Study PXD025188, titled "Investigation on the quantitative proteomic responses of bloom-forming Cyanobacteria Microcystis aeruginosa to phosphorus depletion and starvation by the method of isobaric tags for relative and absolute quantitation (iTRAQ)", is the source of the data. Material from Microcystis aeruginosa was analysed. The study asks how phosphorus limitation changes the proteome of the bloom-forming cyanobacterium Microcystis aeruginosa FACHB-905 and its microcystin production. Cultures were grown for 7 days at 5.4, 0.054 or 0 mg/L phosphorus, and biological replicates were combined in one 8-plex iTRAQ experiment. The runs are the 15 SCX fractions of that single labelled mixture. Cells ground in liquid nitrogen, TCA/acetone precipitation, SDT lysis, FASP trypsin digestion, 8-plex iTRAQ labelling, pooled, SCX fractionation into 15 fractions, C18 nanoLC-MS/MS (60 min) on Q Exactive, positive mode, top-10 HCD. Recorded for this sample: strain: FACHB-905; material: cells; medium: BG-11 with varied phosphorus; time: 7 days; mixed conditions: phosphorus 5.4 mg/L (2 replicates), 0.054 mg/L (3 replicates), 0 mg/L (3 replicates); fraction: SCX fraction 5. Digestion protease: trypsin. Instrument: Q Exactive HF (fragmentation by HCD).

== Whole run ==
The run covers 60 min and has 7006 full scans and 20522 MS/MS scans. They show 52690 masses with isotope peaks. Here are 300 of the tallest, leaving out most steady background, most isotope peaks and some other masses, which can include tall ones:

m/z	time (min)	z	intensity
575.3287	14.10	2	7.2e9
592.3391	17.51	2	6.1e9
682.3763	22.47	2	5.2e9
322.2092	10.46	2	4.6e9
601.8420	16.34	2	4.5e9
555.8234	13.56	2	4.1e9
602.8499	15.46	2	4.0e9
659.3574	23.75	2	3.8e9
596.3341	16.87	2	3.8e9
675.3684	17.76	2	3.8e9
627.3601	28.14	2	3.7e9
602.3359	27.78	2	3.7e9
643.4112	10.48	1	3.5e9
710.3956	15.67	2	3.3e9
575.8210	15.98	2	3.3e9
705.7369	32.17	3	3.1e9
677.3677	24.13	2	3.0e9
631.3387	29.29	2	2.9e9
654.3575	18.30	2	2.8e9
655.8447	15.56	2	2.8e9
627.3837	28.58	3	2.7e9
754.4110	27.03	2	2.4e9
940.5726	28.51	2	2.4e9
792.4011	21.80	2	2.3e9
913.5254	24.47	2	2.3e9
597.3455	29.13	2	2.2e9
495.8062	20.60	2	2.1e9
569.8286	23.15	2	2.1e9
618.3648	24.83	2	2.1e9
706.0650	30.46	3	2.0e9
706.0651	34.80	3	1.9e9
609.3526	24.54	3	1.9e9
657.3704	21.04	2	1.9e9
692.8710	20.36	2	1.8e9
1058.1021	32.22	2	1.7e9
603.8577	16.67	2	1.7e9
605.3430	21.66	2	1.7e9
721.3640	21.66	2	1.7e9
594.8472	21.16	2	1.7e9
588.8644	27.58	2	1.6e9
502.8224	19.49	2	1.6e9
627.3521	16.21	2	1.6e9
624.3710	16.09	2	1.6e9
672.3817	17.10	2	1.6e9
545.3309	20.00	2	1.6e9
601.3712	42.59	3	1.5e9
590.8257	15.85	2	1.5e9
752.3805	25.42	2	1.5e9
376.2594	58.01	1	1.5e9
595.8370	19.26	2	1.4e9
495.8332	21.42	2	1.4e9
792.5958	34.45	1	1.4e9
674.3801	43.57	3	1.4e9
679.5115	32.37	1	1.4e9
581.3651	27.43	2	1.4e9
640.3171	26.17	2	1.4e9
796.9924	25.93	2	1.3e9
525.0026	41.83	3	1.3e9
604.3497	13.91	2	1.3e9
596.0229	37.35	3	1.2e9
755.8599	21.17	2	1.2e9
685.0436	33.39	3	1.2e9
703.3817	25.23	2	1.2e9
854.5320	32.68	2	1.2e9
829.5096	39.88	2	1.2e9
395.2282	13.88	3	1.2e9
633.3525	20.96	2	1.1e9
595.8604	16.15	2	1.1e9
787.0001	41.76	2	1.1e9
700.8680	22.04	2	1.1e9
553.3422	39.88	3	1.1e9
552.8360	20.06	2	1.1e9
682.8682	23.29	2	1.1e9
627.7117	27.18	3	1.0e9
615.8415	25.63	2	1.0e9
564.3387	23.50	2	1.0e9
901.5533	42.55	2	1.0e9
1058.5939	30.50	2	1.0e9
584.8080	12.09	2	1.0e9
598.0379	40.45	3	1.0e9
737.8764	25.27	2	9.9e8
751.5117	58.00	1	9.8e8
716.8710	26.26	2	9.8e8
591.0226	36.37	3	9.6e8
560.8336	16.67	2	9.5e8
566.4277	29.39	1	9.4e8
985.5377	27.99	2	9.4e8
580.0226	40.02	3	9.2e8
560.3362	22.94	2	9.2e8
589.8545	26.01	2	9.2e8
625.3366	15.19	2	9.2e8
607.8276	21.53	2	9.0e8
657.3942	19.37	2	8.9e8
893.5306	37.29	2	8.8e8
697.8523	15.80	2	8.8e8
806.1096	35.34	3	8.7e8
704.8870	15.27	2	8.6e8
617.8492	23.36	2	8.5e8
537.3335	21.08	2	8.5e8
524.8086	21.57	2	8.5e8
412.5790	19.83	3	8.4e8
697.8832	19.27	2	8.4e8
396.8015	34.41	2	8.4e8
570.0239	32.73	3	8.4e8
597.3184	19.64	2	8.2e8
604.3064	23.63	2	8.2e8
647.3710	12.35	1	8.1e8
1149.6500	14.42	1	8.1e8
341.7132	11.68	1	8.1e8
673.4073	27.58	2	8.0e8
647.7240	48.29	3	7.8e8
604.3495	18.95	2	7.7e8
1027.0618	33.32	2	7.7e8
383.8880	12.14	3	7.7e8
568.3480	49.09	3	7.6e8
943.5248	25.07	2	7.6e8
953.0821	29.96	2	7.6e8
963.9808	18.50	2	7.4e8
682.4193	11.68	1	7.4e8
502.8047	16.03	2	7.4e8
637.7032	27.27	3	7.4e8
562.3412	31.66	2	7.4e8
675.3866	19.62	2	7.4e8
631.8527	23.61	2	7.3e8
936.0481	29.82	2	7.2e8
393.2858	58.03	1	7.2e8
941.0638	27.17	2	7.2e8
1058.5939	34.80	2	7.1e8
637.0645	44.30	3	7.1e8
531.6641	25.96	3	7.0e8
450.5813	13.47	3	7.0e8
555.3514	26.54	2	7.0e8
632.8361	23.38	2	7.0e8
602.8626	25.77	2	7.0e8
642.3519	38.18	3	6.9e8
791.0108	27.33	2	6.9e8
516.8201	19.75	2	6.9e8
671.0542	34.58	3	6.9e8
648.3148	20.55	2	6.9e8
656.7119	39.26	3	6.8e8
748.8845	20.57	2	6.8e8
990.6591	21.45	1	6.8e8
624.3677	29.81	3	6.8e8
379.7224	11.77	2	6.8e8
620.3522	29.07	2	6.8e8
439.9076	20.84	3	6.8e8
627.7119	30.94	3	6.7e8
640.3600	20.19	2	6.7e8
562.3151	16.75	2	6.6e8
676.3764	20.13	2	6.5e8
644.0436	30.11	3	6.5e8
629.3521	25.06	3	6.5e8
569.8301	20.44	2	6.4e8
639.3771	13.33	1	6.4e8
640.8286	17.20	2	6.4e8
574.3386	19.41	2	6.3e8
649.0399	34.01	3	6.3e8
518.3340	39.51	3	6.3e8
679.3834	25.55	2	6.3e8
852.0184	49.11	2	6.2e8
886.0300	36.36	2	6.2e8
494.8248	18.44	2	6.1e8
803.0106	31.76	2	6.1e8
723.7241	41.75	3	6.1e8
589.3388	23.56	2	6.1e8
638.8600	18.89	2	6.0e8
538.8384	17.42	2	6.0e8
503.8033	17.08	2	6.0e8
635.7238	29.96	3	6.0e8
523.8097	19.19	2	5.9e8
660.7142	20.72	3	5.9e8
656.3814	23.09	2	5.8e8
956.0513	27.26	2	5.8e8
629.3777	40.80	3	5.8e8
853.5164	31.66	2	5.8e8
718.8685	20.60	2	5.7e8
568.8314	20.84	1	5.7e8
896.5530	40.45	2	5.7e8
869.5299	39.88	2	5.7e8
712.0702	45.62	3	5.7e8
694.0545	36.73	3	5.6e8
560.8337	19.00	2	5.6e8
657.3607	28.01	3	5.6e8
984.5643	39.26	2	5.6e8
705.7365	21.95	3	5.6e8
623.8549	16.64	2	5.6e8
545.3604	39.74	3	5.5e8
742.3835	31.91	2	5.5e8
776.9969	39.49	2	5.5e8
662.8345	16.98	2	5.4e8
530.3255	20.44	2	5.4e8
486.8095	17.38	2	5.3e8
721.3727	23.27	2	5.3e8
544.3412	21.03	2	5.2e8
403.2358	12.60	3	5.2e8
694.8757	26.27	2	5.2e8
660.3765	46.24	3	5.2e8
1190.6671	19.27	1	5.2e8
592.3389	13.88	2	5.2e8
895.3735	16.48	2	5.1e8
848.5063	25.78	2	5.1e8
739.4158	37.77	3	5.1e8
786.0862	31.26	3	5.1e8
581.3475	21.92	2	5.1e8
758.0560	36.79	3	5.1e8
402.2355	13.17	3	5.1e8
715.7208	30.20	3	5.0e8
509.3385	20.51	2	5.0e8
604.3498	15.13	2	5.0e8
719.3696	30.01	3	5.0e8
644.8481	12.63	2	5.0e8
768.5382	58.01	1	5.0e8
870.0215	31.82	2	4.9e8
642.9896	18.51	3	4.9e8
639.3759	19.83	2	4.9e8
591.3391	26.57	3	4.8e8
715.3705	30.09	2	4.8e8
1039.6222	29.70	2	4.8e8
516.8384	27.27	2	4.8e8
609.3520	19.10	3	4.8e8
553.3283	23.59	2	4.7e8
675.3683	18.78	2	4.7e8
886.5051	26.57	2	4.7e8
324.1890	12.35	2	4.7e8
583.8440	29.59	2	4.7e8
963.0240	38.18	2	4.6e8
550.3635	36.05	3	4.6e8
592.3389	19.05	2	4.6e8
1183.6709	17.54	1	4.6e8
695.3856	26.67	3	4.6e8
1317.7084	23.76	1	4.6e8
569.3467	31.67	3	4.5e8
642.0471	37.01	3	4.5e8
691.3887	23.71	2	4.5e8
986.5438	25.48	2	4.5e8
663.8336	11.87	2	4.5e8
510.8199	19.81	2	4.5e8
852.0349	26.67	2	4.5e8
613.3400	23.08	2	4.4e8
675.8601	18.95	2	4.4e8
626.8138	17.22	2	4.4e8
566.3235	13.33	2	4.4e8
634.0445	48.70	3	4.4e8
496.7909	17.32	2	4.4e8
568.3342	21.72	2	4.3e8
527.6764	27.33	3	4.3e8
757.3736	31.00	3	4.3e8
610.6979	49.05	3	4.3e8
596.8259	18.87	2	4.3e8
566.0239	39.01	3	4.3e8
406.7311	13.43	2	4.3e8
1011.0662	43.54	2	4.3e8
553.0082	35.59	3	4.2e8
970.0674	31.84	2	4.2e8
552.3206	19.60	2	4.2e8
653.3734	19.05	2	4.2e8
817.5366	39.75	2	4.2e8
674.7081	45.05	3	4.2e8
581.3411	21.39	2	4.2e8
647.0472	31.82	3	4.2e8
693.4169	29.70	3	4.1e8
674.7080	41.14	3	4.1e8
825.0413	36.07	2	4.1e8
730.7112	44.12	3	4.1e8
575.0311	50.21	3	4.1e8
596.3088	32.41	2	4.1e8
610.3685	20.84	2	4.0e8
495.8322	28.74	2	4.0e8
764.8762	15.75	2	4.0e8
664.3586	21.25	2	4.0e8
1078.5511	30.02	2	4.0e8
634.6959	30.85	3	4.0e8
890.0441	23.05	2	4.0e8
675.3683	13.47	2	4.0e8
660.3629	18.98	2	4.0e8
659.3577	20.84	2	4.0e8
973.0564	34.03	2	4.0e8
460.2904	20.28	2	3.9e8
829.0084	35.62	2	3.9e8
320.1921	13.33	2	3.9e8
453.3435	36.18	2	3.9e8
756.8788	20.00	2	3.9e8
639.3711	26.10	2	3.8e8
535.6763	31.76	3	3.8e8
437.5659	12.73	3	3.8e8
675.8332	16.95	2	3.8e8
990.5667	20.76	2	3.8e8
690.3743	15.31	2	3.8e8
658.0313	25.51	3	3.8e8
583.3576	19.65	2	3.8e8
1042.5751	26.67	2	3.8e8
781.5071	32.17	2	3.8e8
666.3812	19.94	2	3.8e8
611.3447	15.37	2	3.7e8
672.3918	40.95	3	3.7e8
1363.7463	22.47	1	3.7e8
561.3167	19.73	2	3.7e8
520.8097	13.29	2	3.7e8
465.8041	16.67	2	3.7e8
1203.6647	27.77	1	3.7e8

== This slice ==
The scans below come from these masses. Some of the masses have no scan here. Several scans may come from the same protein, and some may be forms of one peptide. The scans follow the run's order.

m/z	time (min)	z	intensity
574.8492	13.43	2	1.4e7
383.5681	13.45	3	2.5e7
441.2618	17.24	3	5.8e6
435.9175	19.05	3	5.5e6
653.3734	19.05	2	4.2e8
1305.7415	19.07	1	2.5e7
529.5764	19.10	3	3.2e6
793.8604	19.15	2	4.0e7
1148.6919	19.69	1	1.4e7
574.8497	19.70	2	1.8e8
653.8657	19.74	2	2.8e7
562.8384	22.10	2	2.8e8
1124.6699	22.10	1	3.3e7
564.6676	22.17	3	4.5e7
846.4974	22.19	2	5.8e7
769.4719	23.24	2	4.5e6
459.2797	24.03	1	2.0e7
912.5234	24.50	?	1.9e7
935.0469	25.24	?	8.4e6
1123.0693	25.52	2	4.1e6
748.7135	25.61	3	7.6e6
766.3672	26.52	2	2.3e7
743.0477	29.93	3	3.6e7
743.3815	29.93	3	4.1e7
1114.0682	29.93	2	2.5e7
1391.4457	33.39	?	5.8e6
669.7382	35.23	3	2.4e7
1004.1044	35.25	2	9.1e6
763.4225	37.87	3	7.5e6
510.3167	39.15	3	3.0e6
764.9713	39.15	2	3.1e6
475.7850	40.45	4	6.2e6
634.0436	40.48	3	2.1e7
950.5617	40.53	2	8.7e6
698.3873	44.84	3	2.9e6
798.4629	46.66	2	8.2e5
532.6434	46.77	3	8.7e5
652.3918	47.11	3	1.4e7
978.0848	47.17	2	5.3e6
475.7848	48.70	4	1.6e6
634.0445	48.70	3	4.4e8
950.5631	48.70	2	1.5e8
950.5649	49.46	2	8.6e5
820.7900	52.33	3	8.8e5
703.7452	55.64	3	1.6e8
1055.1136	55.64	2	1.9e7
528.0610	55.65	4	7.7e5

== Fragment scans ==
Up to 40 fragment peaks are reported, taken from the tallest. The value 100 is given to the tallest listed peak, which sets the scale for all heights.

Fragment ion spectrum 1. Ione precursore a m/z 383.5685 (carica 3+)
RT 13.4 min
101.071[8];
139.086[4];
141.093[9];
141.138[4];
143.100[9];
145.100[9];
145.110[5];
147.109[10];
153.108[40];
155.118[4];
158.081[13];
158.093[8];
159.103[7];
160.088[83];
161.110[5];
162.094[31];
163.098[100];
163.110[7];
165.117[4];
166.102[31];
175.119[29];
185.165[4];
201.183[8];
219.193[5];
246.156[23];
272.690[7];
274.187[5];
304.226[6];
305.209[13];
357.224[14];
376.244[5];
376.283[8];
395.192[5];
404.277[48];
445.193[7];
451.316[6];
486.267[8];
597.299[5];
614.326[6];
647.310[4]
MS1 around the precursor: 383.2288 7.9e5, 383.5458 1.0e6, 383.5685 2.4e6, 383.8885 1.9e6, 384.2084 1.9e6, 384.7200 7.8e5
Likeliest peptide: [+304.2054]-VIQETVR
Conf.: 95%
Competing matches: -
Source protein: S-methyl-5'-thioadenosine phosphorylase (mtnP, B0JTP3)
Peaks accounted for:
175.119 → y1
274.187 → y2
404.277 → b1
158.093 → y1-NH3
357.224 → y3-H2O
486.267 → y4-H2O
614.326 → y5-H2O
376.283 → a1
101.071 → Imm-Q

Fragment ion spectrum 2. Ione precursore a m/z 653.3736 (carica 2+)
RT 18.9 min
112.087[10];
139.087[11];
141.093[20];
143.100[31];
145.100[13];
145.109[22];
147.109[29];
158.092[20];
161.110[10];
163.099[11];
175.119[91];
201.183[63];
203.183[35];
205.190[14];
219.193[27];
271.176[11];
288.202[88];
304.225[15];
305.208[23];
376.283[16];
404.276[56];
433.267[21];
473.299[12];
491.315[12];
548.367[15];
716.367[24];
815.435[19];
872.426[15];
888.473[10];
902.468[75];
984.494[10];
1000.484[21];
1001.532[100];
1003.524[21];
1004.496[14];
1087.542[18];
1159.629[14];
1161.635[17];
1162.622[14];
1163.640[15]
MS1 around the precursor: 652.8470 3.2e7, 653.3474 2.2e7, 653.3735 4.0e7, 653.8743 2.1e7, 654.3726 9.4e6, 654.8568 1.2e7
Likeliest peptide: [+304.2054]-VSVGQNEIR
Conf.: 99%
Competing matches: -
Source protein: ATP-dependent zinc metalloprotease FtsH (ftsH, B0JL29)
Peaks accounted for:
175.119 → y1
288.202 → y2
716.367 → y6
815.435 → y7
902.468 → y8
404.276 → b1
491.315 → b2
158.092 → y1-NH3
271.176 → y2-NH3
473.299 → b2-H2O
376.283 → a1
112.087 → Imm-R-NH3

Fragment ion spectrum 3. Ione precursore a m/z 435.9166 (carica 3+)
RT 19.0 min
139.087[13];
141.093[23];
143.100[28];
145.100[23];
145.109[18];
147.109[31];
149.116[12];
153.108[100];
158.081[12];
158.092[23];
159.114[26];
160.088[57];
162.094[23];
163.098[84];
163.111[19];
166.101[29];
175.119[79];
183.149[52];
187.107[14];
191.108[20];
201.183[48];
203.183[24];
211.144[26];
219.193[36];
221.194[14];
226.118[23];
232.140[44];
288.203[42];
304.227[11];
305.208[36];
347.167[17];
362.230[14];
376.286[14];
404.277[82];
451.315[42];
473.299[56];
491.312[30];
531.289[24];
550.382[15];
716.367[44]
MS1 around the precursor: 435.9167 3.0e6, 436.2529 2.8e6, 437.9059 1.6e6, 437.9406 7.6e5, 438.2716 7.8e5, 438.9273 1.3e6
Same neutral mass as scan 2, at another charge and at about the same time. Recurring here: scan 2's b1, b2, y1, y2 and y6.
Likeliest peptide: [+304.2054]-VSVGQNEIR
Conf.: 99%
Competing matches: -
Source protein: ATP-dependent zinc metalloprotease FtsH (ftsH, B0JL29)
Peaks accounted for:
175.119 → y1
288.203 → y2
531.289 → y4
716.367 → y6
404.277 → b1
491.312 → b2
158.092 → y1-NH3
473.299 → b2-H2O
376.286 → a1

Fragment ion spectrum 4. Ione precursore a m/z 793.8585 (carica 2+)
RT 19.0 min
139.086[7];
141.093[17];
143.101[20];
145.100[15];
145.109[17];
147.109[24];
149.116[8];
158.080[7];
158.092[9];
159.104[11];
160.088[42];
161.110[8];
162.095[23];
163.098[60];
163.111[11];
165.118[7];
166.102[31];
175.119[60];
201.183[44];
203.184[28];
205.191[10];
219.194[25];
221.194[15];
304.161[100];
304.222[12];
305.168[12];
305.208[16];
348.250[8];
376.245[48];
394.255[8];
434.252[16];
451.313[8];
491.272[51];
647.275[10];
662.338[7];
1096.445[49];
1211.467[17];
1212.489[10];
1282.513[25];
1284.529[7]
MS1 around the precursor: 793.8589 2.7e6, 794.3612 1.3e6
Likeliest peptide: [+304.2054]-AN[+0.9840]GNFMGGNDER
Conf.: 99%
Competing matches: -
Source protein: ATP-dependent zinc metalloprotease FtsH (ftsH, B0JL29)
Peaks accounted for:
175.119 → y1
304.161 → y2
647.275 → y6
1096.445 → y10
1211.467 → y11
376.245 → b1
491.272 → b2
662.338 → b4
158.092 → y1-NH3
348.250 → a1

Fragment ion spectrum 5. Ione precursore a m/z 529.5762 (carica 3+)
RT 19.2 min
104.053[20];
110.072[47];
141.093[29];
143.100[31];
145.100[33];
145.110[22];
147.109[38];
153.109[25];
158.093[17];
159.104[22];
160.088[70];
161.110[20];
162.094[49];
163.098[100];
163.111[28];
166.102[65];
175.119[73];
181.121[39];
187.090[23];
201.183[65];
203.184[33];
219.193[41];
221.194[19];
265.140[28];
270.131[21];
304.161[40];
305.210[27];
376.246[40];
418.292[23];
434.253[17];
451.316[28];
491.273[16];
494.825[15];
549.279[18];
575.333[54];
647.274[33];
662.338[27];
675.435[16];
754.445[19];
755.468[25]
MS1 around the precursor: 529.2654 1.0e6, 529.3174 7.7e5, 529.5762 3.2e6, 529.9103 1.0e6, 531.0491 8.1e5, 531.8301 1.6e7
Same neutral mass as scan 4, at another charge and at about the same time. Shared peaks include that scan's b1, b2, b4, y1, y2 and y6.
Likeliest peptide: [+304.2054]-AN[+0.9840]GNFMGGNDER
Conf.: 95%
Competing matches: -
Source protein: ATP-dependent zinc metalloprotease FtsH (ftsH, B0JL29)
Peaks accounted for:
175.119 → y1
304.161 → y2
647.274 → y6
376.246 → b1
491.273 → b2
662.338 → b4
158.093 → y1-NH3
104.053 → Imm-M
305.210 → tag ion

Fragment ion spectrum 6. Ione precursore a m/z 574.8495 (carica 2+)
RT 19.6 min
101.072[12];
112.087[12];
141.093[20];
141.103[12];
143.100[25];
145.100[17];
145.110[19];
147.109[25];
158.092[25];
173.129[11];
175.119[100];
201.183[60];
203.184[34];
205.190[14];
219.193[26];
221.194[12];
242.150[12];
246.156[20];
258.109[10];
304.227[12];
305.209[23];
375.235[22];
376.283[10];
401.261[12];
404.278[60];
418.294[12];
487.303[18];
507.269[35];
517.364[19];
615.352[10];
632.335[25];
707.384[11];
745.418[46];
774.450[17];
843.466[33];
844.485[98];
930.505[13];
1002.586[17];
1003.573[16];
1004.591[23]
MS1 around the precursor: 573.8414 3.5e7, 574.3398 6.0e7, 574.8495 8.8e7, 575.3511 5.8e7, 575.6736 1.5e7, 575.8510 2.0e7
Likeliest peptide: [+304.2054]-VIQETVR
Conf.: 95%
Competing matches: -
Source protein: S-methyl-5'-thioadenosine phosphorylase (mtnP, B0JTP3)
Peaks accounted for:
175.119 → y1
375.235 → y3
632.335 → y5
745.418 → y6
404.278 → b1
517.364 → b2
158.092 → y1-NH3
376.283 → a1
101.072 → Imm-Q
112.087 → Imm-R-NH3
305.209 → tag ion

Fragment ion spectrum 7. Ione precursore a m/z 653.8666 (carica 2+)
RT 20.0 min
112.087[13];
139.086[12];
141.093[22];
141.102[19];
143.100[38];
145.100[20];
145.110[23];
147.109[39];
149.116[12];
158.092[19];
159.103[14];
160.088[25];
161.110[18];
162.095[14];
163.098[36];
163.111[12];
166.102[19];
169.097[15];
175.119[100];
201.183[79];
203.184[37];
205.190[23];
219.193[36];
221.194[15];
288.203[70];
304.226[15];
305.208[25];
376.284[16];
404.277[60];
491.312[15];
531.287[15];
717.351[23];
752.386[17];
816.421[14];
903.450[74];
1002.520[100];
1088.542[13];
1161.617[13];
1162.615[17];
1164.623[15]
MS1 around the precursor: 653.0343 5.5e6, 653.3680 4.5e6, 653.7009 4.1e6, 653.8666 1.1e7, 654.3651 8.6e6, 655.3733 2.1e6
Against scan 2, this peptide measures about 0.99 Da heavier. Recurring here: scan 2's b1, b2, y1 and y2. Moved by the same mass: that scan's y6 to 717.351, y7 to 816.421, y8 to 903.450.
Likeliest peptide: [+304.2054]-VSVGQ[+0.9840]NEIR
Conf.: 95%
Competing matches: -
Source protein: ATP-dependent zinc metalloprotease FtsH (ftsH, B0JL29)
Peaks accounted for:
175.119 → y1
288.203 → y2
531.287 → y4
717.351 → y6
816.421 → y7
903.450 → y8
404.277 → b1
491.312 → b2
158.092 → y1-NH3
376.284 → a1
112.087 → Imm-R-NH3

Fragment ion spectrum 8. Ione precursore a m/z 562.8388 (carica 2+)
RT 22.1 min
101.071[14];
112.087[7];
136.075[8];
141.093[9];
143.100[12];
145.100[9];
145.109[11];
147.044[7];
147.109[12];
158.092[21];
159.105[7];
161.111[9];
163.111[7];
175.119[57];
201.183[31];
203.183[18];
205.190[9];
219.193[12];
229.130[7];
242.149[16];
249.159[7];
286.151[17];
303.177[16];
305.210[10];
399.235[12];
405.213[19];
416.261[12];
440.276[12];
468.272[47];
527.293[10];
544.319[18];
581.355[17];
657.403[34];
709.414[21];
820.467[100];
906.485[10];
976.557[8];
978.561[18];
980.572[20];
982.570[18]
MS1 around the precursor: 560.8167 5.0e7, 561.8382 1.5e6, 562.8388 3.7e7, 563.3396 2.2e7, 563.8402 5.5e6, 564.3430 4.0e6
Likeliest peptide: [+304.2054]-YIQIGAR
Conf.: 99%
Competing matches: -
Source protein: ATP-dependent zinc metalloprotease FtsH (ftsH, B0JL29)
Peaks accounted for:
175.119 → y1
303.177 → y3
416.261 → y4
544.319 → y5
657.403 → y6
468.272 → b1
581.355 → b2
709.414 → b3
158.092 → y1-NH3
229.130 → y2-NH3
286.151 → y3-NH3
399.235 → y4-NH3
527.293 → y5-NH3
440.276 → a1
242.149 → IQ internal
101.071 → Imm-Q
112.087 → Imm-R-NH3
136.075 → Imm-Y
305.210 → tag ion

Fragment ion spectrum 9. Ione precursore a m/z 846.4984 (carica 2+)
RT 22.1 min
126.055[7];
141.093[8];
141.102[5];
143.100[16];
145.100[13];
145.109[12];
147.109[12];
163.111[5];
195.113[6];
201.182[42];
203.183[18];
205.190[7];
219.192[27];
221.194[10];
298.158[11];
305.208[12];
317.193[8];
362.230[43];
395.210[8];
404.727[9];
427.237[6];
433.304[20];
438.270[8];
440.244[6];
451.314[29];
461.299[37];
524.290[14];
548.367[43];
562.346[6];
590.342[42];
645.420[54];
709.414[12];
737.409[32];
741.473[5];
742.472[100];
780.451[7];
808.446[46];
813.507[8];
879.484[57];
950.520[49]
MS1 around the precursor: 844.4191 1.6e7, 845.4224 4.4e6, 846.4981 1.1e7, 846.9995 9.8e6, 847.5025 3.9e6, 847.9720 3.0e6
Likeliest peptide: [+304.2054]-GVEFAAAPPPK[+304.2054]
Conf.: 99%
Competing matches: -
Source protein: ATP-dependent zinc metalloprotease FtsH (ftsH, B0JL29)
Peaks accounted for:
451.314 → y1
548.367 → y2
645.420 → y3
742.472 → y4
813.507 → y5
362.230 → b1
461.299 → b2
590.342 → b3
737.409 → b4
808.446 → b5
879.484 → b6
950.520 → b7
433.304 → a2
562.346 → a3
709.414 → a4
780.451 → a5
195.113 → PP internal
305.208 → tag ion

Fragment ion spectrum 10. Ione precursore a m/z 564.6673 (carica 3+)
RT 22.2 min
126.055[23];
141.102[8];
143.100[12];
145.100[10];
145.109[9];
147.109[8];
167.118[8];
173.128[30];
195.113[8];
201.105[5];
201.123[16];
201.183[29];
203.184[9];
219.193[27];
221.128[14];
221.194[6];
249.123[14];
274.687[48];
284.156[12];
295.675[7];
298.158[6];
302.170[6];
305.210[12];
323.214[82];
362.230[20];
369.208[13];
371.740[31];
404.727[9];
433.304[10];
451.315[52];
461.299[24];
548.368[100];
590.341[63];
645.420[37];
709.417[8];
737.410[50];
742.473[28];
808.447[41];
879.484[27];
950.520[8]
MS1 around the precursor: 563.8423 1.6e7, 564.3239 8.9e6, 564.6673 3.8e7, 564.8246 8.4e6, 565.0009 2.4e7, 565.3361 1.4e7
Same neutral mass as scan 9, at another charge and at about the same time. Recurring here: scan 9's b4, b5, b6, b7, y1, y2, y3 and y4.
Likeliest peptide: [+304.2054]-GVEFAAAPPPK[+304.2054]
Conf.: 99%
Competing matches: -
Source protein: ATP-dependent zinc metalloprotease FtsH (ftsH, B0JL29)
Peaks accounted for:
451.315 → y1
548.368 → y2
274.687 → y2^2+
645.420 → y3
323.214 → y3^2+
742.473 → y4
371.740 → y4^2+
362.230 → b1
461.299 → b2
590.341 → b3
737.410 → b4
808.447 → b5
879.484 → b6
950.520 → b7
433.304 → a2
709.417 → a4
167.118 → PP-CO internal
195.113 → PP internal
305.210 → tag ion

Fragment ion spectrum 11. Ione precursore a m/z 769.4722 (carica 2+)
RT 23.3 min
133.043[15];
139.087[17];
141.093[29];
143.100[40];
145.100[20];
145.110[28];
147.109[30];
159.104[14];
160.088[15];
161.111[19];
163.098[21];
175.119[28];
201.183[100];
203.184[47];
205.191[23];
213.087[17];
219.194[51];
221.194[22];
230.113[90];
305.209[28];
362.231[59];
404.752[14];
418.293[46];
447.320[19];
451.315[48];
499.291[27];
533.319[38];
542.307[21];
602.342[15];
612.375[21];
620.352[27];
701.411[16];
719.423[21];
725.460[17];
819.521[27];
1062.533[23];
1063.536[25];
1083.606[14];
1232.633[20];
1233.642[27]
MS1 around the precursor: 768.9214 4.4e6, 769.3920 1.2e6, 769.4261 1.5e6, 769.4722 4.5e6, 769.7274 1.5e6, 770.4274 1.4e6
Likeliest peptide: [+304.2054]-LDSVPVATK[+304.2054]
Conf.: 99%
Competing matches: -
Source protein: S-methyl-5'-thioadenosine phosphorylase (mtnP, B0JTP3)
Peaks accounted for:
451.315 → y1
819.521 → y5
418.293 → b1
533.319 → b2
620.352 → b3
719.423 → b4
602.342 → b3-H2O
701.411 → b4-H2O
305.209 → tag ion

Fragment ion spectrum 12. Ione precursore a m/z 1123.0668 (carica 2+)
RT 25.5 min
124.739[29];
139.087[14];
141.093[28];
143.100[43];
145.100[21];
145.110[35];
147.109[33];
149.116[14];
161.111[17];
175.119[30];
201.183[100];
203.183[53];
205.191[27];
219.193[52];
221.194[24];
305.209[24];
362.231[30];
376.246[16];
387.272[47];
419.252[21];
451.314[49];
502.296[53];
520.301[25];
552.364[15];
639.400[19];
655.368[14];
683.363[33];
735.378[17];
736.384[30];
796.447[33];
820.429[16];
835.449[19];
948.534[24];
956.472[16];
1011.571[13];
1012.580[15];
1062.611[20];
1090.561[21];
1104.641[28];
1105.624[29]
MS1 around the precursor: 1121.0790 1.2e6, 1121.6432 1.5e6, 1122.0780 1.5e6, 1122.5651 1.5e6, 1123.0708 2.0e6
Likeliest peptide: [+304.2054]-GGTYLC[+57.0215]M[+15.9949]EGPAFSTK[+304.2054] with an M+2 precursor
Conf.: 99%
Competing matches: -
Source protein: S-methyl-5'-thioadenosine phosphorylase (mtnP, B0JTP3)
Peaks accounted for:
451.314 → y1
552.364 → y2
639.400 → y3
1011.571 → y7
362.231 → b1
419.252 → b2
520.301 → b3
683.363 → b4
796.447 → b5
956.472 → b6
502.296 → b3-H2O
655.368 → a4
305.209 → tag ion
1012.580 → y7 13C

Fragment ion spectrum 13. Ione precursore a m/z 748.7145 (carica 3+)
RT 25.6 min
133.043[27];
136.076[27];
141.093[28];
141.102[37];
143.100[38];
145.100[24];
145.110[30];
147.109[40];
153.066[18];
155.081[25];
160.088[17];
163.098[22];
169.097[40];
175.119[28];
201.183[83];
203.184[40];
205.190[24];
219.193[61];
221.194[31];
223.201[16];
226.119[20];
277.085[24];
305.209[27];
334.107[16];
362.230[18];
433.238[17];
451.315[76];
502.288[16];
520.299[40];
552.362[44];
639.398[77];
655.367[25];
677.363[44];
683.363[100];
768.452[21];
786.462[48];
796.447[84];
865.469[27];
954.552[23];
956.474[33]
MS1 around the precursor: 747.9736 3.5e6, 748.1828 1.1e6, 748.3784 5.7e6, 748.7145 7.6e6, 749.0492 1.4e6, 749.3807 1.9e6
Likeliest peptide: [+304.2054]-GGTYLC[+57.0215]M[+15.9949]EGPAFSTK[+304.2054] with an M+1 precursor
Conf.: 99%
Competing matches: -
Source protein: S-methyl-5'-thioadenosine phosphorylase (mtnP, B0JTP3)
Peaks accounted for:
451.315 → y1
552.362 → y2
639.398 → y3
786.462 → y4
954.552 → y6
362.230 → b1
520.299 → b3
683.363 → b4
796.447 → b5
956.474 → b6
768.452 → y4-H2O
502.288 → b3-H2O
655.367 → a4
141.102 → PA-CO internal
155.081 → GP internal
169.097 → PA internal
226.119 → GPA internal
277.085 → M[+15.9949]E internal
334.107 → M[+15.9949]EG internal
133.043 → Imm-C(cam)
136.076 → Imm-Y
305.209 → tag ion

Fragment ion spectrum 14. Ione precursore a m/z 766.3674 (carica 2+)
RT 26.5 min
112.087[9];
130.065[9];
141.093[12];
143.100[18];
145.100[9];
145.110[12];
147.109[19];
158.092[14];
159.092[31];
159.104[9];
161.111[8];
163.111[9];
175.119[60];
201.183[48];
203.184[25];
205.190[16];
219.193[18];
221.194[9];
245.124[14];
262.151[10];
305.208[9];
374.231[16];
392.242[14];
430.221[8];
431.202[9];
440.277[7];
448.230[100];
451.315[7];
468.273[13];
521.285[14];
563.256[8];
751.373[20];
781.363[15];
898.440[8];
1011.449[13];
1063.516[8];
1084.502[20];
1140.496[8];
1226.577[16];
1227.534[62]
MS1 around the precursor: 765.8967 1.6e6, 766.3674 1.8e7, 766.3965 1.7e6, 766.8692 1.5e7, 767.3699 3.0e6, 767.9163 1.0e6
Likeliest peptide: [+304.2054]-SETEFADWSR
Conf.: 99%
Competing matches: -
Source protein: Uncharacterized protein (MAE_56350, B0JHP5)
Peaks accounted for:
175.119 → y1
262.151 → y2
448.230 → y3
563.256 → y4
781.363 → y6
1011.449 → y8
1140.496 → y9
392.242 → b1
521.285 → b2
751.373 → b4
898.440 → b5
1084.502 → b7
158.092 → y1-NH3
245.124 → y2-NH3
430.221 → y3-H2O
431.202 → y3-NH3
112.087 → Imm-R-NH3
159.092 → Imm-W

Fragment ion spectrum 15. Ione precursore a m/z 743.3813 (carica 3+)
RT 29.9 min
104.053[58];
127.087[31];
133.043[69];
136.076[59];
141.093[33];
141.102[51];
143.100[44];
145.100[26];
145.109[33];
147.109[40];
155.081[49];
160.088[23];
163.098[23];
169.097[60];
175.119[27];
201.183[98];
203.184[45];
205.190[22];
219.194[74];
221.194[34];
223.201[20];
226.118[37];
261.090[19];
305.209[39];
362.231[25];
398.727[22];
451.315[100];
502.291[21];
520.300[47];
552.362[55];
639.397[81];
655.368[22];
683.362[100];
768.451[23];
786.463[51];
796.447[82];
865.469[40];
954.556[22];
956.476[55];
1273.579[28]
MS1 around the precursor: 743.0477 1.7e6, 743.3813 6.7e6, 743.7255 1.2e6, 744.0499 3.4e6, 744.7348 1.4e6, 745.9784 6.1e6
Likeliest peptide: [+304.2054]-GGTYLC[+57.0215]MEGPAFSTK[+304.2054] with an M+1 precursor
Conf.: 99%
Competing matches: -
Source protein: S-methyl-5'-thioadenosine phosphorylase (mtnP, B0JTP3)
Peaks accounted for:
451.315 → y1
552.362 → y2
639.397 → y3
786.463 → y4
954.556 → y6
362.231 → b1
520.300 → b3
683.362 → b4
796.447 → b5
956.476 → b6
1273.579 → b9
768.451 → y4-H2O
502.291 → b3-H2O
655.368 → a4
127.087 → GP-CO internal
141.102 → PA-CO internal
155.081 → GP internal
169.097 → PA internal
226.118 → GPA internal
261.090 → ME internal
104.053 → Imm-M
133.043 → Imm-C(cam)
136.076 → Imm-Y
305.209 → tag ion

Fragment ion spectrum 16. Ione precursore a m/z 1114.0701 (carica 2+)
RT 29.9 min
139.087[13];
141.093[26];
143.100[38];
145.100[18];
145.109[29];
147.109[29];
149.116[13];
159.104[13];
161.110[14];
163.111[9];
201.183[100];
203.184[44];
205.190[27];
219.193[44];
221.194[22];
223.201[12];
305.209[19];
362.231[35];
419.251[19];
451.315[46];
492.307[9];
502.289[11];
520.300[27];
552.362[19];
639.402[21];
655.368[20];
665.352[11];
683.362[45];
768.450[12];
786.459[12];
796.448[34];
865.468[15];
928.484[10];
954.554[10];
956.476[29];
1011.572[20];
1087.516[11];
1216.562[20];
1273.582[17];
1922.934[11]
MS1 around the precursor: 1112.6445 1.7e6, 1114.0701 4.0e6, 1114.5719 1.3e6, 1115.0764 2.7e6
Likeliest peptide: [+304.2054]-GGTYLC[+57.0215]MEGPAFSTK[+304.2054]
Conf.: 99%
Competing matches: -
Source protein: S-methyl-5'-thioadenosine phosphorylase (mtnP, B0JTP3)
Peaks accounted for:
451.315 → y1
552.362 → y2
639.402 → y3
786.459 → y4
954.554 → y6
1011.572 → y7
362.231 → b1
419.251 → b2
520.300 → b3
683.362 → b4
796.448 → b5
956.476 → b6
1087.516 → b7
1216.562 → b8
1273.582 → b9
768.450 → y4-H2O
502.289 → b3-H2O
665.352 → b4-H2O
492.307 → a3
655.368 → a4
928.484 → a6
305.209 → tag ion

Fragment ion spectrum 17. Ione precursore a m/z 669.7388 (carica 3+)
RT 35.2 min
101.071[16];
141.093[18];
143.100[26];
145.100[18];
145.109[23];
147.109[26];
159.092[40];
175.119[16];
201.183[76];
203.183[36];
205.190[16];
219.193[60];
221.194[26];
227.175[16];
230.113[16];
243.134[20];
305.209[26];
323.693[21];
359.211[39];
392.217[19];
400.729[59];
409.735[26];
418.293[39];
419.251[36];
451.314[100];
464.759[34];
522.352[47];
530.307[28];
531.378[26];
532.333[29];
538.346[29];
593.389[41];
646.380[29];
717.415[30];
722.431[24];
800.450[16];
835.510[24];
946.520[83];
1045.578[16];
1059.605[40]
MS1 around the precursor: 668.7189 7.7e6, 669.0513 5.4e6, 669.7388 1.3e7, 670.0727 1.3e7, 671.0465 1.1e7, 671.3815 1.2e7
Likeliest peptide: [+304.2054]-NINATQIILEAAK[+304.2054]
Conf.: 99%
Competing matches: -
Source protein: NAD-dependent epimerase/dehydratase (MAE_45340, B0JTQ3)
Peaks accounted for:
451.314 → y1
522.352 → y2
593.389 → y3
722.431 → y4
835.510 → y5
419.251 → b1
532.333 → b2
646.380 → b3
717.415 → b4
946.520 → b6
1059.605 → b7
800.450 → b5-H2O
101.071 → Imm-Q
305.209 → tag ion

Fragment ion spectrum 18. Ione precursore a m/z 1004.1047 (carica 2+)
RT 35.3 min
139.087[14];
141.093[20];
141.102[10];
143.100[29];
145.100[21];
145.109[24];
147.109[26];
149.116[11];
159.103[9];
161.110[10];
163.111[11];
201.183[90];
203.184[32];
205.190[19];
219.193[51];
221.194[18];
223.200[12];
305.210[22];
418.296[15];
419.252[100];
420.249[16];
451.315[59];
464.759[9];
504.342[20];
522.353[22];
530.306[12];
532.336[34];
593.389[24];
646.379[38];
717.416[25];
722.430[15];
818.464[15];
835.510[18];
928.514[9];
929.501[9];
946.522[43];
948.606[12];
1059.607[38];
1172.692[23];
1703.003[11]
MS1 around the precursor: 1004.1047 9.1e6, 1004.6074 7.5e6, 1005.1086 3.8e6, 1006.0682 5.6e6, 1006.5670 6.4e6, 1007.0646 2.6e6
Same neutral mass as scan 17, in a different charge state and at about the same time. Shared peaks include that scan's b4, b6, b7, y1, y2, y3, y4 and y5.
Likeliest peptide: [+304.2054]-NINATQIILEAAK[+304.2054]
Conf.: 99%
Competing matches: -
Source protein: NAD-dependent epimerase/dehydratase (MAE_45340, B0JTQ3)
Peaks accounted for:
451.315 → y1
522.353 → y2
593.389 → y3
722.430 → y4
835.510 → y5
948.606 → y6
419.252 → b1
532.336 → b2
646.379 → b3
717.416 → b4
818.464 → b5
946.522 → b6
1059.607 → b7
1172.692 → b8
928.514 → b6-H2O
929.501 → b6-NH3
504.342 → a2
305.210 → tag ion

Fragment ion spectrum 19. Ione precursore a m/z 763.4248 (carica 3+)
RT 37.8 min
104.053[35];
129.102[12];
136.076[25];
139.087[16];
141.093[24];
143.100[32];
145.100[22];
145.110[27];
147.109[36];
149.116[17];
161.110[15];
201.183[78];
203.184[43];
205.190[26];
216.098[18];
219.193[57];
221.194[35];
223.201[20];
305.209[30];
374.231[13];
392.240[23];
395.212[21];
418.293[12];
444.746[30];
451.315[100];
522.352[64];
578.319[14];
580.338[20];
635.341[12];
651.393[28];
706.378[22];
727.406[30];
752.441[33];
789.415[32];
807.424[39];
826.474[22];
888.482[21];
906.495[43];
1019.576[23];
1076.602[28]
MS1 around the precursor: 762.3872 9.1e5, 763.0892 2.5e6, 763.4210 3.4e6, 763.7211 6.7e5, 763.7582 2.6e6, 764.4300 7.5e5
Likeliest peptide: [+304.2054]-SWGATVIGMTNLTEAK[+304.2054] with an M+1 precursor
Conf.: 98%
Competing matches: -
Source protein: S-methyl-5'-thioadenosine phosphorylase (mtnP, B0JTP3)
Peaks accounted for:
451.315 → y1
522.352 → y2
651.393 → y3
752.441 → y4
392.240 → b1
578.319 → b2
635.341 → b3
706.378 → b4
807.424 → b5
906.495 → b6
1019.576 → b7
1076.602 → b8
789.415 → b5-H2O
888.482 → b6-H2O
216.098 → TN internal
104.053 → Imm-M
305.209 → tag ion

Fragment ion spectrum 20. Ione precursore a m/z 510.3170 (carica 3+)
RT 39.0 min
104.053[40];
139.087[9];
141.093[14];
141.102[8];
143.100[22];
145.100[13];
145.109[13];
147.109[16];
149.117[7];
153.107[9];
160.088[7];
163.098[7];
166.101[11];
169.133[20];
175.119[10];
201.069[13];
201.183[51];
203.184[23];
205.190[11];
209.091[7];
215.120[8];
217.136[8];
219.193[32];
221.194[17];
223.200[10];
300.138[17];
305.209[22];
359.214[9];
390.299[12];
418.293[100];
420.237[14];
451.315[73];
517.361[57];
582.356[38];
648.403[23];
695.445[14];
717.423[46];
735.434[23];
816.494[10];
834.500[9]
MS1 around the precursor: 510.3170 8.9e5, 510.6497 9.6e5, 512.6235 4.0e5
Likeliest peptide: [+304.2054]-IVMSVLMK[+304.2054]
Conf.: 99%
Competing matches: -
Source protein: Putative peptidase (MAE_33870, B0JMC4)
Peaks accounted for:
451.315 → y1
582.356 → y2
695.445 → y3
418.293 → b1
517.361 → b2
648.403 → b3
735.434 → b4
834.500 → b5
717.423 → b4-H2O
816.494 → b5-H2O
390.299 → a1
104.053 → Imm-M
305.209 → tag ion

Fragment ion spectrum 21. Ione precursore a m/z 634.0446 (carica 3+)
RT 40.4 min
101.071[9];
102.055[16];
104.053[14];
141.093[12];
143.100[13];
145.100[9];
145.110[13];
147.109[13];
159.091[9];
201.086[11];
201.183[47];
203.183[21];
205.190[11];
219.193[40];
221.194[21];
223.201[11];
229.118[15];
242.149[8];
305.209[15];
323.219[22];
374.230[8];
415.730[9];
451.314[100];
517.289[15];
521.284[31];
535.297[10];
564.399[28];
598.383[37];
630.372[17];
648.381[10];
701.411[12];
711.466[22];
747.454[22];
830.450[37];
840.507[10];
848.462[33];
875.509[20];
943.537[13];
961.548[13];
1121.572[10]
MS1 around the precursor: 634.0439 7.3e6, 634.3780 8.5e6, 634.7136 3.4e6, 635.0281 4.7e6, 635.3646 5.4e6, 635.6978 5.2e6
Likeliest peptide: [+304.2054]-TELAEIVEFLK[+304.2054]
Conf.: 95%
Competing matches: -
Source protein: ATP-dependent zinc metalloprotease FtsH (ftsH, B0JL29)
Peaks accounted for:
451.314 → y1
564.399 → y2
711.466 → y3
840.507 → y4
535.297 → b2
648.381 → b3
848.462 → b5
961.548 → b6
517.289 → b2-H2O
630.372 → b3-H2O
701.411 → b4-H2O
830.450 → b5-H2O
943.537 → b6-H2O
201.086 → AE internal
229.118 → VE internal
102.055 → Imm-E
305.209 → tag ion

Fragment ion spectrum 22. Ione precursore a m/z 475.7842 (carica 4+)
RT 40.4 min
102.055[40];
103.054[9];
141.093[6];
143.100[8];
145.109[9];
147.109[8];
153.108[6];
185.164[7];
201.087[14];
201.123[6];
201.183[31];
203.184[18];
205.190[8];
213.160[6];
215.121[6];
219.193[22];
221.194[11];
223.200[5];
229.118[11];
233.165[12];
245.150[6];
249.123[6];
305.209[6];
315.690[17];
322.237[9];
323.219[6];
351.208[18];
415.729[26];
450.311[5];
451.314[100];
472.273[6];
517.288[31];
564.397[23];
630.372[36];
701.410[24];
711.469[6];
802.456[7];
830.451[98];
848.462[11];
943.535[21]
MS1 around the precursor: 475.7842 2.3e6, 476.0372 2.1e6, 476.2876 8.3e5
The same neutral mass as scan 21, at another charge and at about the same time. Shared peaks include that scan's b5, y1, y2 and y3.
Likeliest peptide: [+304.2054]-TELAEIVEFLK[+304.2054]
Conf.: 90%
Competing matches: -
Source protein: ATP-dependent zinc metalloprotease FtsH (ftsH, B0JL29)
Peaks accounted for:
451.314 → y1
564.397 → y2
711.469 → y3
848.462 → b5
517.288 → b2-H2O
630.372 → b3-H2O
701.410 → b4-H2O
830.451 → b5-H2O
943.535 → b6-H2O
185.164 → IV-CO internal
201.087 → AE internal
201.123 → VE-CO internal
213.160 → IV internal
229.118 → VE internal
102.055 → Imm-E

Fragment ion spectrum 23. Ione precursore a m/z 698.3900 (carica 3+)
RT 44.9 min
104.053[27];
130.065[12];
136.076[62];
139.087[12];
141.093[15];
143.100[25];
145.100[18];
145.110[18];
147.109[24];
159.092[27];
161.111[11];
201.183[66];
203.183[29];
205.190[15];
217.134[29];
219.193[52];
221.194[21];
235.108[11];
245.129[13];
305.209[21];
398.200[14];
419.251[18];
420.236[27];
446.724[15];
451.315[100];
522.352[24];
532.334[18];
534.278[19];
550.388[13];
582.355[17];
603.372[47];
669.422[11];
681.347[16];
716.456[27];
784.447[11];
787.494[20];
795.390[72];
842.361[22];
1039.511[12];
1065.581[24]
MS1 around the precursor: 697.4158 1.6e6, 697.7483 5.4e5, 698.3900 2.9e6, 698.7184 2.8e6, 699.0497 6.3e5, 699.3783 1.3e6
Likeliest peptide: [+304.2054]-NLAIAYDMIDFAK[+304.2054]
Conf.: 99%
Competing matches: -
Source protein: Aldo/keto reductase (MAE_18250, B0JWG7)
Peaks accounted for:
451.315 → y1
522.352 → y2
669.422 → y3
784.447 → y4
419.251 → b1
532.334 → b2
603.372 → b3
716.456 → b4
787.494 → b5
1065.581 → b7
104.053 → Imm-M
136.076 → Imm-Y
305.209 → tag ion

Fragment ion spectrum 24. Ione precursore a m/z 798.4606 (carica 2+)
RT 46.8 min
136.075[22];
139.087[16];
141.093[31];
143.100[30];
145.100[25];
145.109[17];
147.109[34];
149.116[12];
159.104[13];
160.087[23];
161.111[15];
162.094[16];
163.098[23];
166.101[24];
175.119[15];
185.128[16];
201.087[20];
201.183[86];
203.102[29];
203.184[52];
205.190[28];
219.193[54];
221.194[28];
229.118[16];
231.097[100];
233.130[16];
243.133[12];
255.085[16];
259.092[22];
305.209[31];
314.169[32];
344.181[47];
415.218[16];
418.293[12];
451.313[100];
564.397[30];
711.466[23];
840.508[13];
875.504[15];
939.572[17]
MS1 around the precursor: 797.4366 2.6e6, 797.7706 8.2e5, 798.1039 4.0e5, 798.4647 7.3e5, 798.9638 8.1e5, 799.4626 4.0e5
Compared with scan 22, the neutral mass is about 304.20 Da lighter. The peaks in common include scan 22's y1, y2 and y3.
Likeliest peptide: TELAEIVEFLK[+304.2054]
Conf.: 99%
Competing matches: -
Source protein: ATP-dependent zinc metalloprotease FtsH (ftsH, B0JL29)
Peaks accounted for:
451.313 → y1
564.397 → y2
711.466 → y3
840.508 → y4
939.572 → y5
231.097 → b2
344.181 → b3
415.218 → b4
203.102 → a2
314.169 → ELA internal
305.209 → tag ion

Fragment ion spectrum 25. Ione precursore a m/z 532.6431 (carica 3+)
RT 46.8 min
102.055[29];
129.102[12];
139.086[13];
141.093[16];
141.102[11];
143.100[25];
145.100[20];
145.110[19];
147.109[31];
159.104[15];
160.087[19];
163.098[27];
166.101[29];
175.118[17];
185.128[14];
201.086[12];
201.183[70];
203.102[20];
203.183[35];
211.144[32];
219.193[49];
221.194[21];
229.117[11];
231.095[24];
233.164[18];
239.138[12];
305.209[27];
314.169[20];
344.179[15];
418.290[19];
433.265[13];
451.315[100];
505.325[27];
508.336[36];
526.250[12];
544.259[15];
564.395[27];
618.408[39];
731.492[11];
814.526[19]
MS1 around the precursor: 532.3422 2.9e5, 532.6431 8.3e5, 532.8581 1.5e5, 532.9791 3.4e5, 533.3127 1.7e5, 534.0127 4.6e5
Same neutral mass as scan 24, in a different charge state and at about the same time. Recurring here: scan 24's b2, b3, y1 and y2.
Likeliest peptide: TELAEIVEFLK[+304.2054]
Conf.: 99%
Competing matches: -
Source protein: ATP-dependent zinc metalloprotease FtsH (ftsH, B0JL29)
Peaks accounted for:
451.315 → y1
564.395 → y2
231.095 → b2
344.179 → b3
544.259 → b5
526.250 → b5-H2O
203.102 → a2
314.169 → ELA internal
102.055 → Imm-E
305.209 → tag ion

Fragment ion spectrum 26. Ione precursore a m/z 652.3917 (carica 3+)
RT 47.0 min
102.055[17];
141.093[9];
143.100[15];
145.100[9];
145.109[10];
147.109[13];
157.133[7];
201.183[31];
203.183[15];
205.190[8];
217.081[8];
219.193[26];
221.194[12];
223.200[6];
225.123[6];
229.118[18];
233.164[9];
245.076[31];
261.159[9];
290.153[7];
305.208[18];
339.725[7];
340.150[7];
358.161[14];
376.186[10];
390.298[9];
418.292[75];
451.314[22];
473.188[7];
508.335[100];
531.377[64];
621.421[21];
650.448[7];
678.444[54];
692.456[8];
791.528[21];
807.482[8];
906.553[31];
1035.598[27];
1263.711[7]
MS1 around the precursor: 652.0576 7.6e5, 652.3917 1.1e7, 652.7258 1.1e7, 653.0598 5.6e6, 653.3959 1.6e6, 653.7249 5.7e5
Likeliest peptide: [+304.2054]-IIFIDELDAIGK[+304.2054]
Conf.: 99%
Competing matches: -
Source protein: ATP-dependent zinc metalloprotease FtsH (ftsH, B0JL29)
Peaks accounted for:
451.314 → y1
508.335 → y2
621.421 → y3
692.456 → y4
807.482 → y5
418.292 → b1
531.377 → b2
678.444 → b3
791.528 → b4
906.553 → b5
1035.598 → b6
1263.711 → b8
390.298 → a1
650.448 → a3
217.081 → DE-CO internal
229.118 → ID internal
233.164 → IF-CO internal
245.076 → DE internal
261.159 → IF internal
340.150 → IDE-H2O internal
358.161 → IDE internal
376.186 → FID internal
473.188 → DELD internal
102.055 → Imm-E
305.208 → tag ion

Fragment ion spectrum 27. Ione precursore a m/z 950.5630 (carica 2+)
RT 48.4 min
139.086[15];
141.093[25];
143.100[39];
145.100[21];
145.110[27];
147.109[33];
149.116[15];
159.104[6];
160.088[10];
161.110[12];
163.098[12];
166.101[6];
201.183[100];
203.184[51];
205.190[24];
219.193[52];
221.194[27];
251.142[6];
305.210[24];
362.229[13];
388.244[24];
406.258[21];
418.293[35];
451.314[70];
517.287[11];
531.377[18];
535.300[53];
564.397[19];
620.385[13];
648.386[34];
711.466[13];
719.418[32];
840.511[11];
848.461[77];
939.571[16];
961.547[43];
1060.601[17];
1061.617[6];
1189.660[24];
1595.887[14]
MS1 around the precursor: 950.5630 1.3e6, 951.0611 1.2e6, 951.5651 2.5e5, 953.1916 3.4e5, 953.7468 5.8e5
The same neutral mass as scan 21, at another charge, but 8 min later. Recurring here: scan 21's b2, b3, b5, b6, y1, y2, y3 and y4.
Likeliest peptide: [+304.2054]-TELAEIVEFLK[+304.2054]
Conf.: 99%
Competing matches: -
Source protein: ATP-dependent zinc metalloprotease FtsH (ftsH, B0JL29)
Peaks accounted for:
451.314 → y1
564.397 → y2
711.466 → y3
840.511 → y4
939.571 → y5
406.258 → b1
535.300 → b2
648.386 → b3
719.418 → b4
848.461 → b5
961.547 → b6
1060.601 → b7
1189.660 → b8
517.287 → b2-H2O
620.385 → a3
305.210 → tag ion

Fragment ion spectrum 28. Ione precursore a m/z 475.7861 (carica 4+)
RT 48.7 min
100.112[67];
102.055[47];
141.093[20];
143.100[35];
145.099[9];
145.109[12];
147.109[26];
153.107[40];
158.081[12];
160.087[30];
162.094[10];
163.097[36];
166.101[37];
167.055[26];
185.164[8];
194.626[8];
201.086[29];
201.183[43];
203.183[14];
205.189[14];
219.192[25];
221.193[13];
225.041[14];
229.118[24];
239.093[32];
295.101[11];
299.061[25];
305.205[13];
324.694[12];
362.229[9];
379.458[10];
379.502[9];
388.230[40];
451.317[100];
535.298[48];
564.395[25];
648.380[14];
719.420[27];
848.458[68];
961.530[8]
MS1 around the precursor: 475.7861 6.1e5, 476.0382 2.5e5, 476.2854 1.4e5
The same neutral mass as scan 21, in a different charge state, but 8 min later. Recurring here: that scan's b2, b3, b5, b6, y1 and y2.
Likeliest peptide: [+304.2054]-TELAEIVEFLK[+304.2054]
Conf.: 99%
Competing matches: -
Source protein: ATP-dependent zinc metalloprotease FtsH (ftsH, B0JL29)
Peaks accounted for:
451.317 → y1
564.395 → y2
535.298 → b2
648.380 → b3
719.420 → b4
848.458 → b5
961.530 → b6
102.055 → Imm-E

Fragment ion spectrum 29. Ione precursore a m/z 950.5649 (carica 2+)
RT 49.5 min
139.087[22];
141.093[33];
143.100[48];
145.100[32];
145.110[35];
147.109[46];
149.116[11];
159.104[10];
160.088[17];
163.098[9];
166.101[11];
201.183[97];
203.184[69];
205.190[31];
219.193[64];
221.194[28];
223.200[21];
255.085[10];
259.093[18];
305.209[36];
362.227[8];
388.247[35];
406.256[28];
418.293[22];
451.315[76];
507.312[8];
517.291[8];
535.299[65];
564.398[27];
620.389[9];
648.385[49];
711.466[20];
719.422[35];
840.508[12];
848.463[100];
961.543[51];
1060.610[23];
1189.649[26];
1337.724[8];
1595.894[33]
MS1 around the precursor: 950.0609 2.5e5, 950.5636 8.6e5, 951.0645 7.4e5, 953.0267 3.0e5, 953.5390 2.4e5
The same neutral mass as scan 28, at another charge. Shared peaks include scan 28's b2, b3, b4, b5, b6, y1 and y2.
Likeliest peptide: [+304.2054]-TELAEIVEFLK[+304.2054]
Conf.: 99%
Competing matches: -
Source protein: ATP-dependent zinc metalloprotease FtsH (ftsH, B0JL29)
Peaks accounted for:
451.315 → y1
564.398 → y2
711.466 → y3
840.508 → y4
406.256 → b1
535.299 → b2
648.385 → b3
719.422 → b4
848.463 → b5
961.543 → b6
1060.610 → b7
1189.649 → b8
517.291 → b2-H2O
620.389 → a3
305.209 → tag ion

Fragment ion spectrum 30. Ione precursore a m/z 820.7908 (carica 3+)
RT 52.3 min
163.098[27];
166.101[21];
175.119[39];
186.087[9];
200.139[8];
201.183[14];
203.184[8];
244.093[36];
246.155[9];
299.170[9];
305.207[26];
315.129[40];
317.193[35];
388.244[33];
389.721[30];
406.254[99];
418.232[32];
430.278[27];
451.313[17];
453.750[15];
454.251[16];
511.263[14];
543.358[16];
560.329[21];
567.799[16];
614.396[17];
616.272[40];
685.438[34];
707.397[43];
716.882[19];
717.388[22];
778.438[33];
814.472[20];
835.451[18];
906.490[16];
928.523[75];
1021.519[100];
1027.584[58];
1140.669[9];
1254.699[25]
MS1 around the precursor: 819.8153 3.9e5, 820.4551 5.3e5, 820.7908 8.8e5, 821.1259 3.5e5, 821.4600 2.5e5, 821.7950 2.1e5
Likeliest peptide: [+304.2054]-TPGFAGADLANLVNEAALLAAR with an M+1 precursor
Conf.: 99%
Competing matches: -
Source protein: ATP-dependent zinc metalloprotease FtsH (ftsH, B0JL29)
Peaks accounted for:
175.119 → y1
246.155 → y2
317.193 → y3
430.278 → y4
543.358 → y5
614.396 → y6
685.438 → y7
814.472 → y8
928.523 → y9
1027.584 → y10
1140.669 → y11
1254.699 → y12
406.254 → b1
560.329 → b3
707.397 → b4
778.438 → b5
835.451 → b6
906.490 → b7
1021.519 → b8
186.087 → AN internal
244.093 → NE internal
299.170 → LAN internal
315.129 → NEA internal

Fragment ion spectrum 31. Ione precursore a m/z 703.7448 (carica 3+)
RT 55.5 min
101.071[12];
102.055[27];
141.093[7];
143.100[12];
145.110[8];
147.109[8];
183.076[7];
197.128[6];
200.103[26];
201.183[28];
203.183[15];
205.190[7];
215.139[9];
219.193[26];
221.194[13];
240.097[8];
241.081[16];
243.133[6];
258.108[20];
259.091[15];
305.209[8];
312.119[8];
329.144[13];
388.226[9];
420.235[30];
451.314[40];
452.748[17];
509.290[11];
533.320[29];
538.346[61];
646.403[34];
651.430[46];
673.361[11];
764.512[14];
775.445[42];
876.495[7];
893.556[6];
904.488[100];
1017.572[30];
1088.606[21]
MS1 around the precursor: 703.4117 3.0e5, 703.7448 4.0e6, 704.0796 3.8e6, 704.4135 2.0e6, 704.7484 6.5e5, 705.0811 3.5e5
Likeliest peptide: [+304.2054]-DLLEEIAQEILSK[+304.2054]
Conf.: 99%
Competing matches: -
Source protein: ATP-dependent zinc metalloprotease FtsH (ftsH, B0JL29)
Peaks accounted for:
451.314 → y1
538.346 → y2
651.430 → y3
764.512 → y4
893.556 → y5
420.235 → b1
533.320 → b2
646.403 → b3
775.445 → b4
904.488 → b5
1017.572 → b6
1088.606 → b7
876.495 → a5
200.103 → AQ internal
215.139 → LE-CO internal
240.097 → QE-H2O internal
241.081 → EE-H2O internal
243.133 → LE internal
258.108 → QE internal
259.091 → EE internal
329.144 → AQE internal
101.071 → Imm-Q
102.055 → Imm-E
305.209 → tag ion

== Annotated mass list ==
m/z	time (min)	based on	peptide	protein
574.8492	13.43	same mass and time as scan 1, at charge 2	[+304.2054]-VIQETVR	mtnP
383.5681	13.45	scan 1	[+304.2054]-VIQETVR	mtnP
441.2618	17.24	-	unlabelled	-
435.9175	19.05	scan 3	[+304.2054]-VSVGQNEIR	ftsH
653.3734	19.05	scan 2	[+304.2054]-VSVGQNEIR	ftsH
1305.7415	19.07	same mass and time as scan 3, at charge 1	[+304.2054]-VSVGQNEIR	ftsH
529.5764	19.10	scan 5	[+304.2054]-AN[+0.9840]GNFMGGNDER	ftsH
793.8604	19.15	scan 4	[+304.2054]-AN[+0.9840]GNFMGGNDER	ftsH
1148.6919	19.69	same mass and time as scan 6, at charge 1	[+304.2054]-VIQETVR	mtnP
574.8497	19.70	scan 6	[+304.2054]-VIQETVR	mtnP
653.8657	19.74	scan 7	[+304.2054]-VSVGQ[+0.9840]NEIR	ftsH
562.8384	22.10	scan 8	[+304.2054]-YIQIGAR	ftsH
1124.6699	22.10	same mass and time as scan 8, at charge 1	[+304.2054]-YIQIGAR	ftsH
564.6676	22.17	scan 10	[+304.2054]-GVEFAAAPPPK[+304.2054]	ftsH
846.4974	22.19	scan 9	[+304.2054]-GVEFAAAPPPK[+304.2054]	ftsH
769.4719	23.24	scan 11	[+304.2054]-LDSVPVATK[+304.2054]	mtnP
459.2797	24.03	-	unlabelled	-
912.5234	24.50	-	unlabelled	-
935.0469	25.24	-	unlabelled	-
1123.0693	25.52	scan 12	[+304.2054]-GGTYLC[+57.0215]M[+15.9949]EGPAFSTK[+304.2054] with an M+2 precursor	mtnP
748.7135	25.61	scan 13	[+304.2054]-GGTYLC[+57.0215]M[+15.9949]EGPAFSTK[+304.2054] with an M+1 precursor	mtnP
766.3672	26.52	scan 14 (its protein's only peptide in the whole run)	[+304.2054]-SETEFADWSR	Uncharacterized protein (B0JHP5) (rests on one peptide)
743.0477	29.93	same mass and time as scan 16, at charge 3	[+304.2054]-GGTYLC[+57.0215]MEGPAFSTK[+304.2054]	mtnP
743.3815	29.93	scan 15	[+304.2054]-GGTYLC[+57.0215]MEGPAFSTK[+304.2054] with an M+1 precursor	mtnP
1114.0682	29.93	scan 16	[+304.2054]-GGTYLC[+57.0215]MEGPAFSTK[+304.2054]	mtnP
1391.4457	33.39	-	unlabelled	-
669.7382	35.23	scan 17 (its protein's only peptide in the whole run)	[+304.2054]-NINATQIILEAAK[+304.2054]	NAD-dependent epimerase/dehydratase (B0JTQ3) (rests on one peptide)
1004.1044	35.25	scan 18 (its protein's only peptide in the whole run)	[+304.2054]-NINATQIILEAAK[+304.2054]	NAD-dependent epimerase/dehydratase (B0JTQ3) (rests on one peptide)
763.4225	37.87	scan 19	[+304.2054]-SWGATVIGMTNLTEAK[+304.2054] with an M+1 precursor	mtnP
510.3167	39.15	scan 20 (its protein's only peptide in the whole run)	[+304.2054]-IVMSVLMK[+304.2054]	Putative peptidase (B0JMC4) (rests on one peptide)
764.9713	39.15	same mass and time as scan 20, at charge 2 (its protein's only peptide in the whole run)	[+304.2054]-IVMSVLMK[+304.2054]	Putative peptidase (B0JMC4) (rests on one peptide)
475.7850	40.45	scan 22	[+304.2054]-TELAEIVEFLK[+304.2054]	ftsH
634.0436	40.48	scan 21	[+304.2054]-TELAEIVEFLK[+304.2054]	ftsH
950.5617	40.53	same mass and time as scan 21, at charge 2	[+304.2054]-TELAEIVEFLK[+304.2054]	ftsH
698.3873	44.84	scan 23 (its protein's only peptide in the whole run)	[+304.2054]-NLAIAYDMIDFAK[+304.2054]	Aldo/keto reductase (B0JWG7) (rests on one peptide)
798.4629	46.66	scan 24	TELAEIVEFLK[+304.2054]	ftsH
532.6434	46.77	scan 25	TELAEIVEFLK[+304.2054]	ftsH
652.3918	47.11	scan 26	[+304.2054]-IIFIDELDAIGK[+304.2054]	ftsH
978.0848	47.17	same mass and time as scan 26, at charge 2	[+304.2054]-IIFIDELDAIGK[+304.2054]	ftsH
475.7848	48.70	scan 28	[+304.2054]-TELAEIVEFLK[+304.2054]	ftsH
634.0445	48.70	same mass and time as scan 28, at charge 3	[+304.2054]-TELAEIVEFLK[+304.2054]	ftsH
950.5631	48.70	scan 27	[+304.2054]-TELAEIVEFLK[+304.2054]	ftsH
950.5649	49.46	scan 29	[+304.2054]-TELAEIVEFLK[+304.2054]	ftsH
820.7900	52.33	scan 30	[+304.2054]-TPGFAGADLANLVNEAALLAAR with an M+1 precursor	ftsH
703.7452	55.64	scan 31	[+304.2054]-DLLEEIAQEILSK[+304.2054]	ftsH
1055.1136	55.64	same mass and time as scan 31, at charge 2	[+304.2054]-DLLEEIAQEILSK[+304.2054]	ftsH
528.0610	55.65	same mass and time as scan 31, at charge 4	[+304.2054]-DLLEEIAQEILSK[+304.2054]	ftsH

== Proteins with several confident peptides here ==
- Scans 1, 6, 11, 12, 13, 15, 16 and 19: 4 peptides of S-methyl-5'-thioadenosine phosphorylase (mtnP, B0JTP3). These scans cover residues 158-172, 180-195, 242-248 and 271-279 of its 291 residues.
- Scans 2, 3, 4, 5, 7, 8, 9, 10, 21, 22, 24, 25, 26, 27, 28, 29, 30 and 31: 8 peptides of ATP-dependent zinc metalloprotease FtsH (ftsH, B0JL29). These scans cover residues 60-68, 101-111, 179-189, 194-200, 264-275, 278-289, 372-393 and 588-600 of its 625 residues.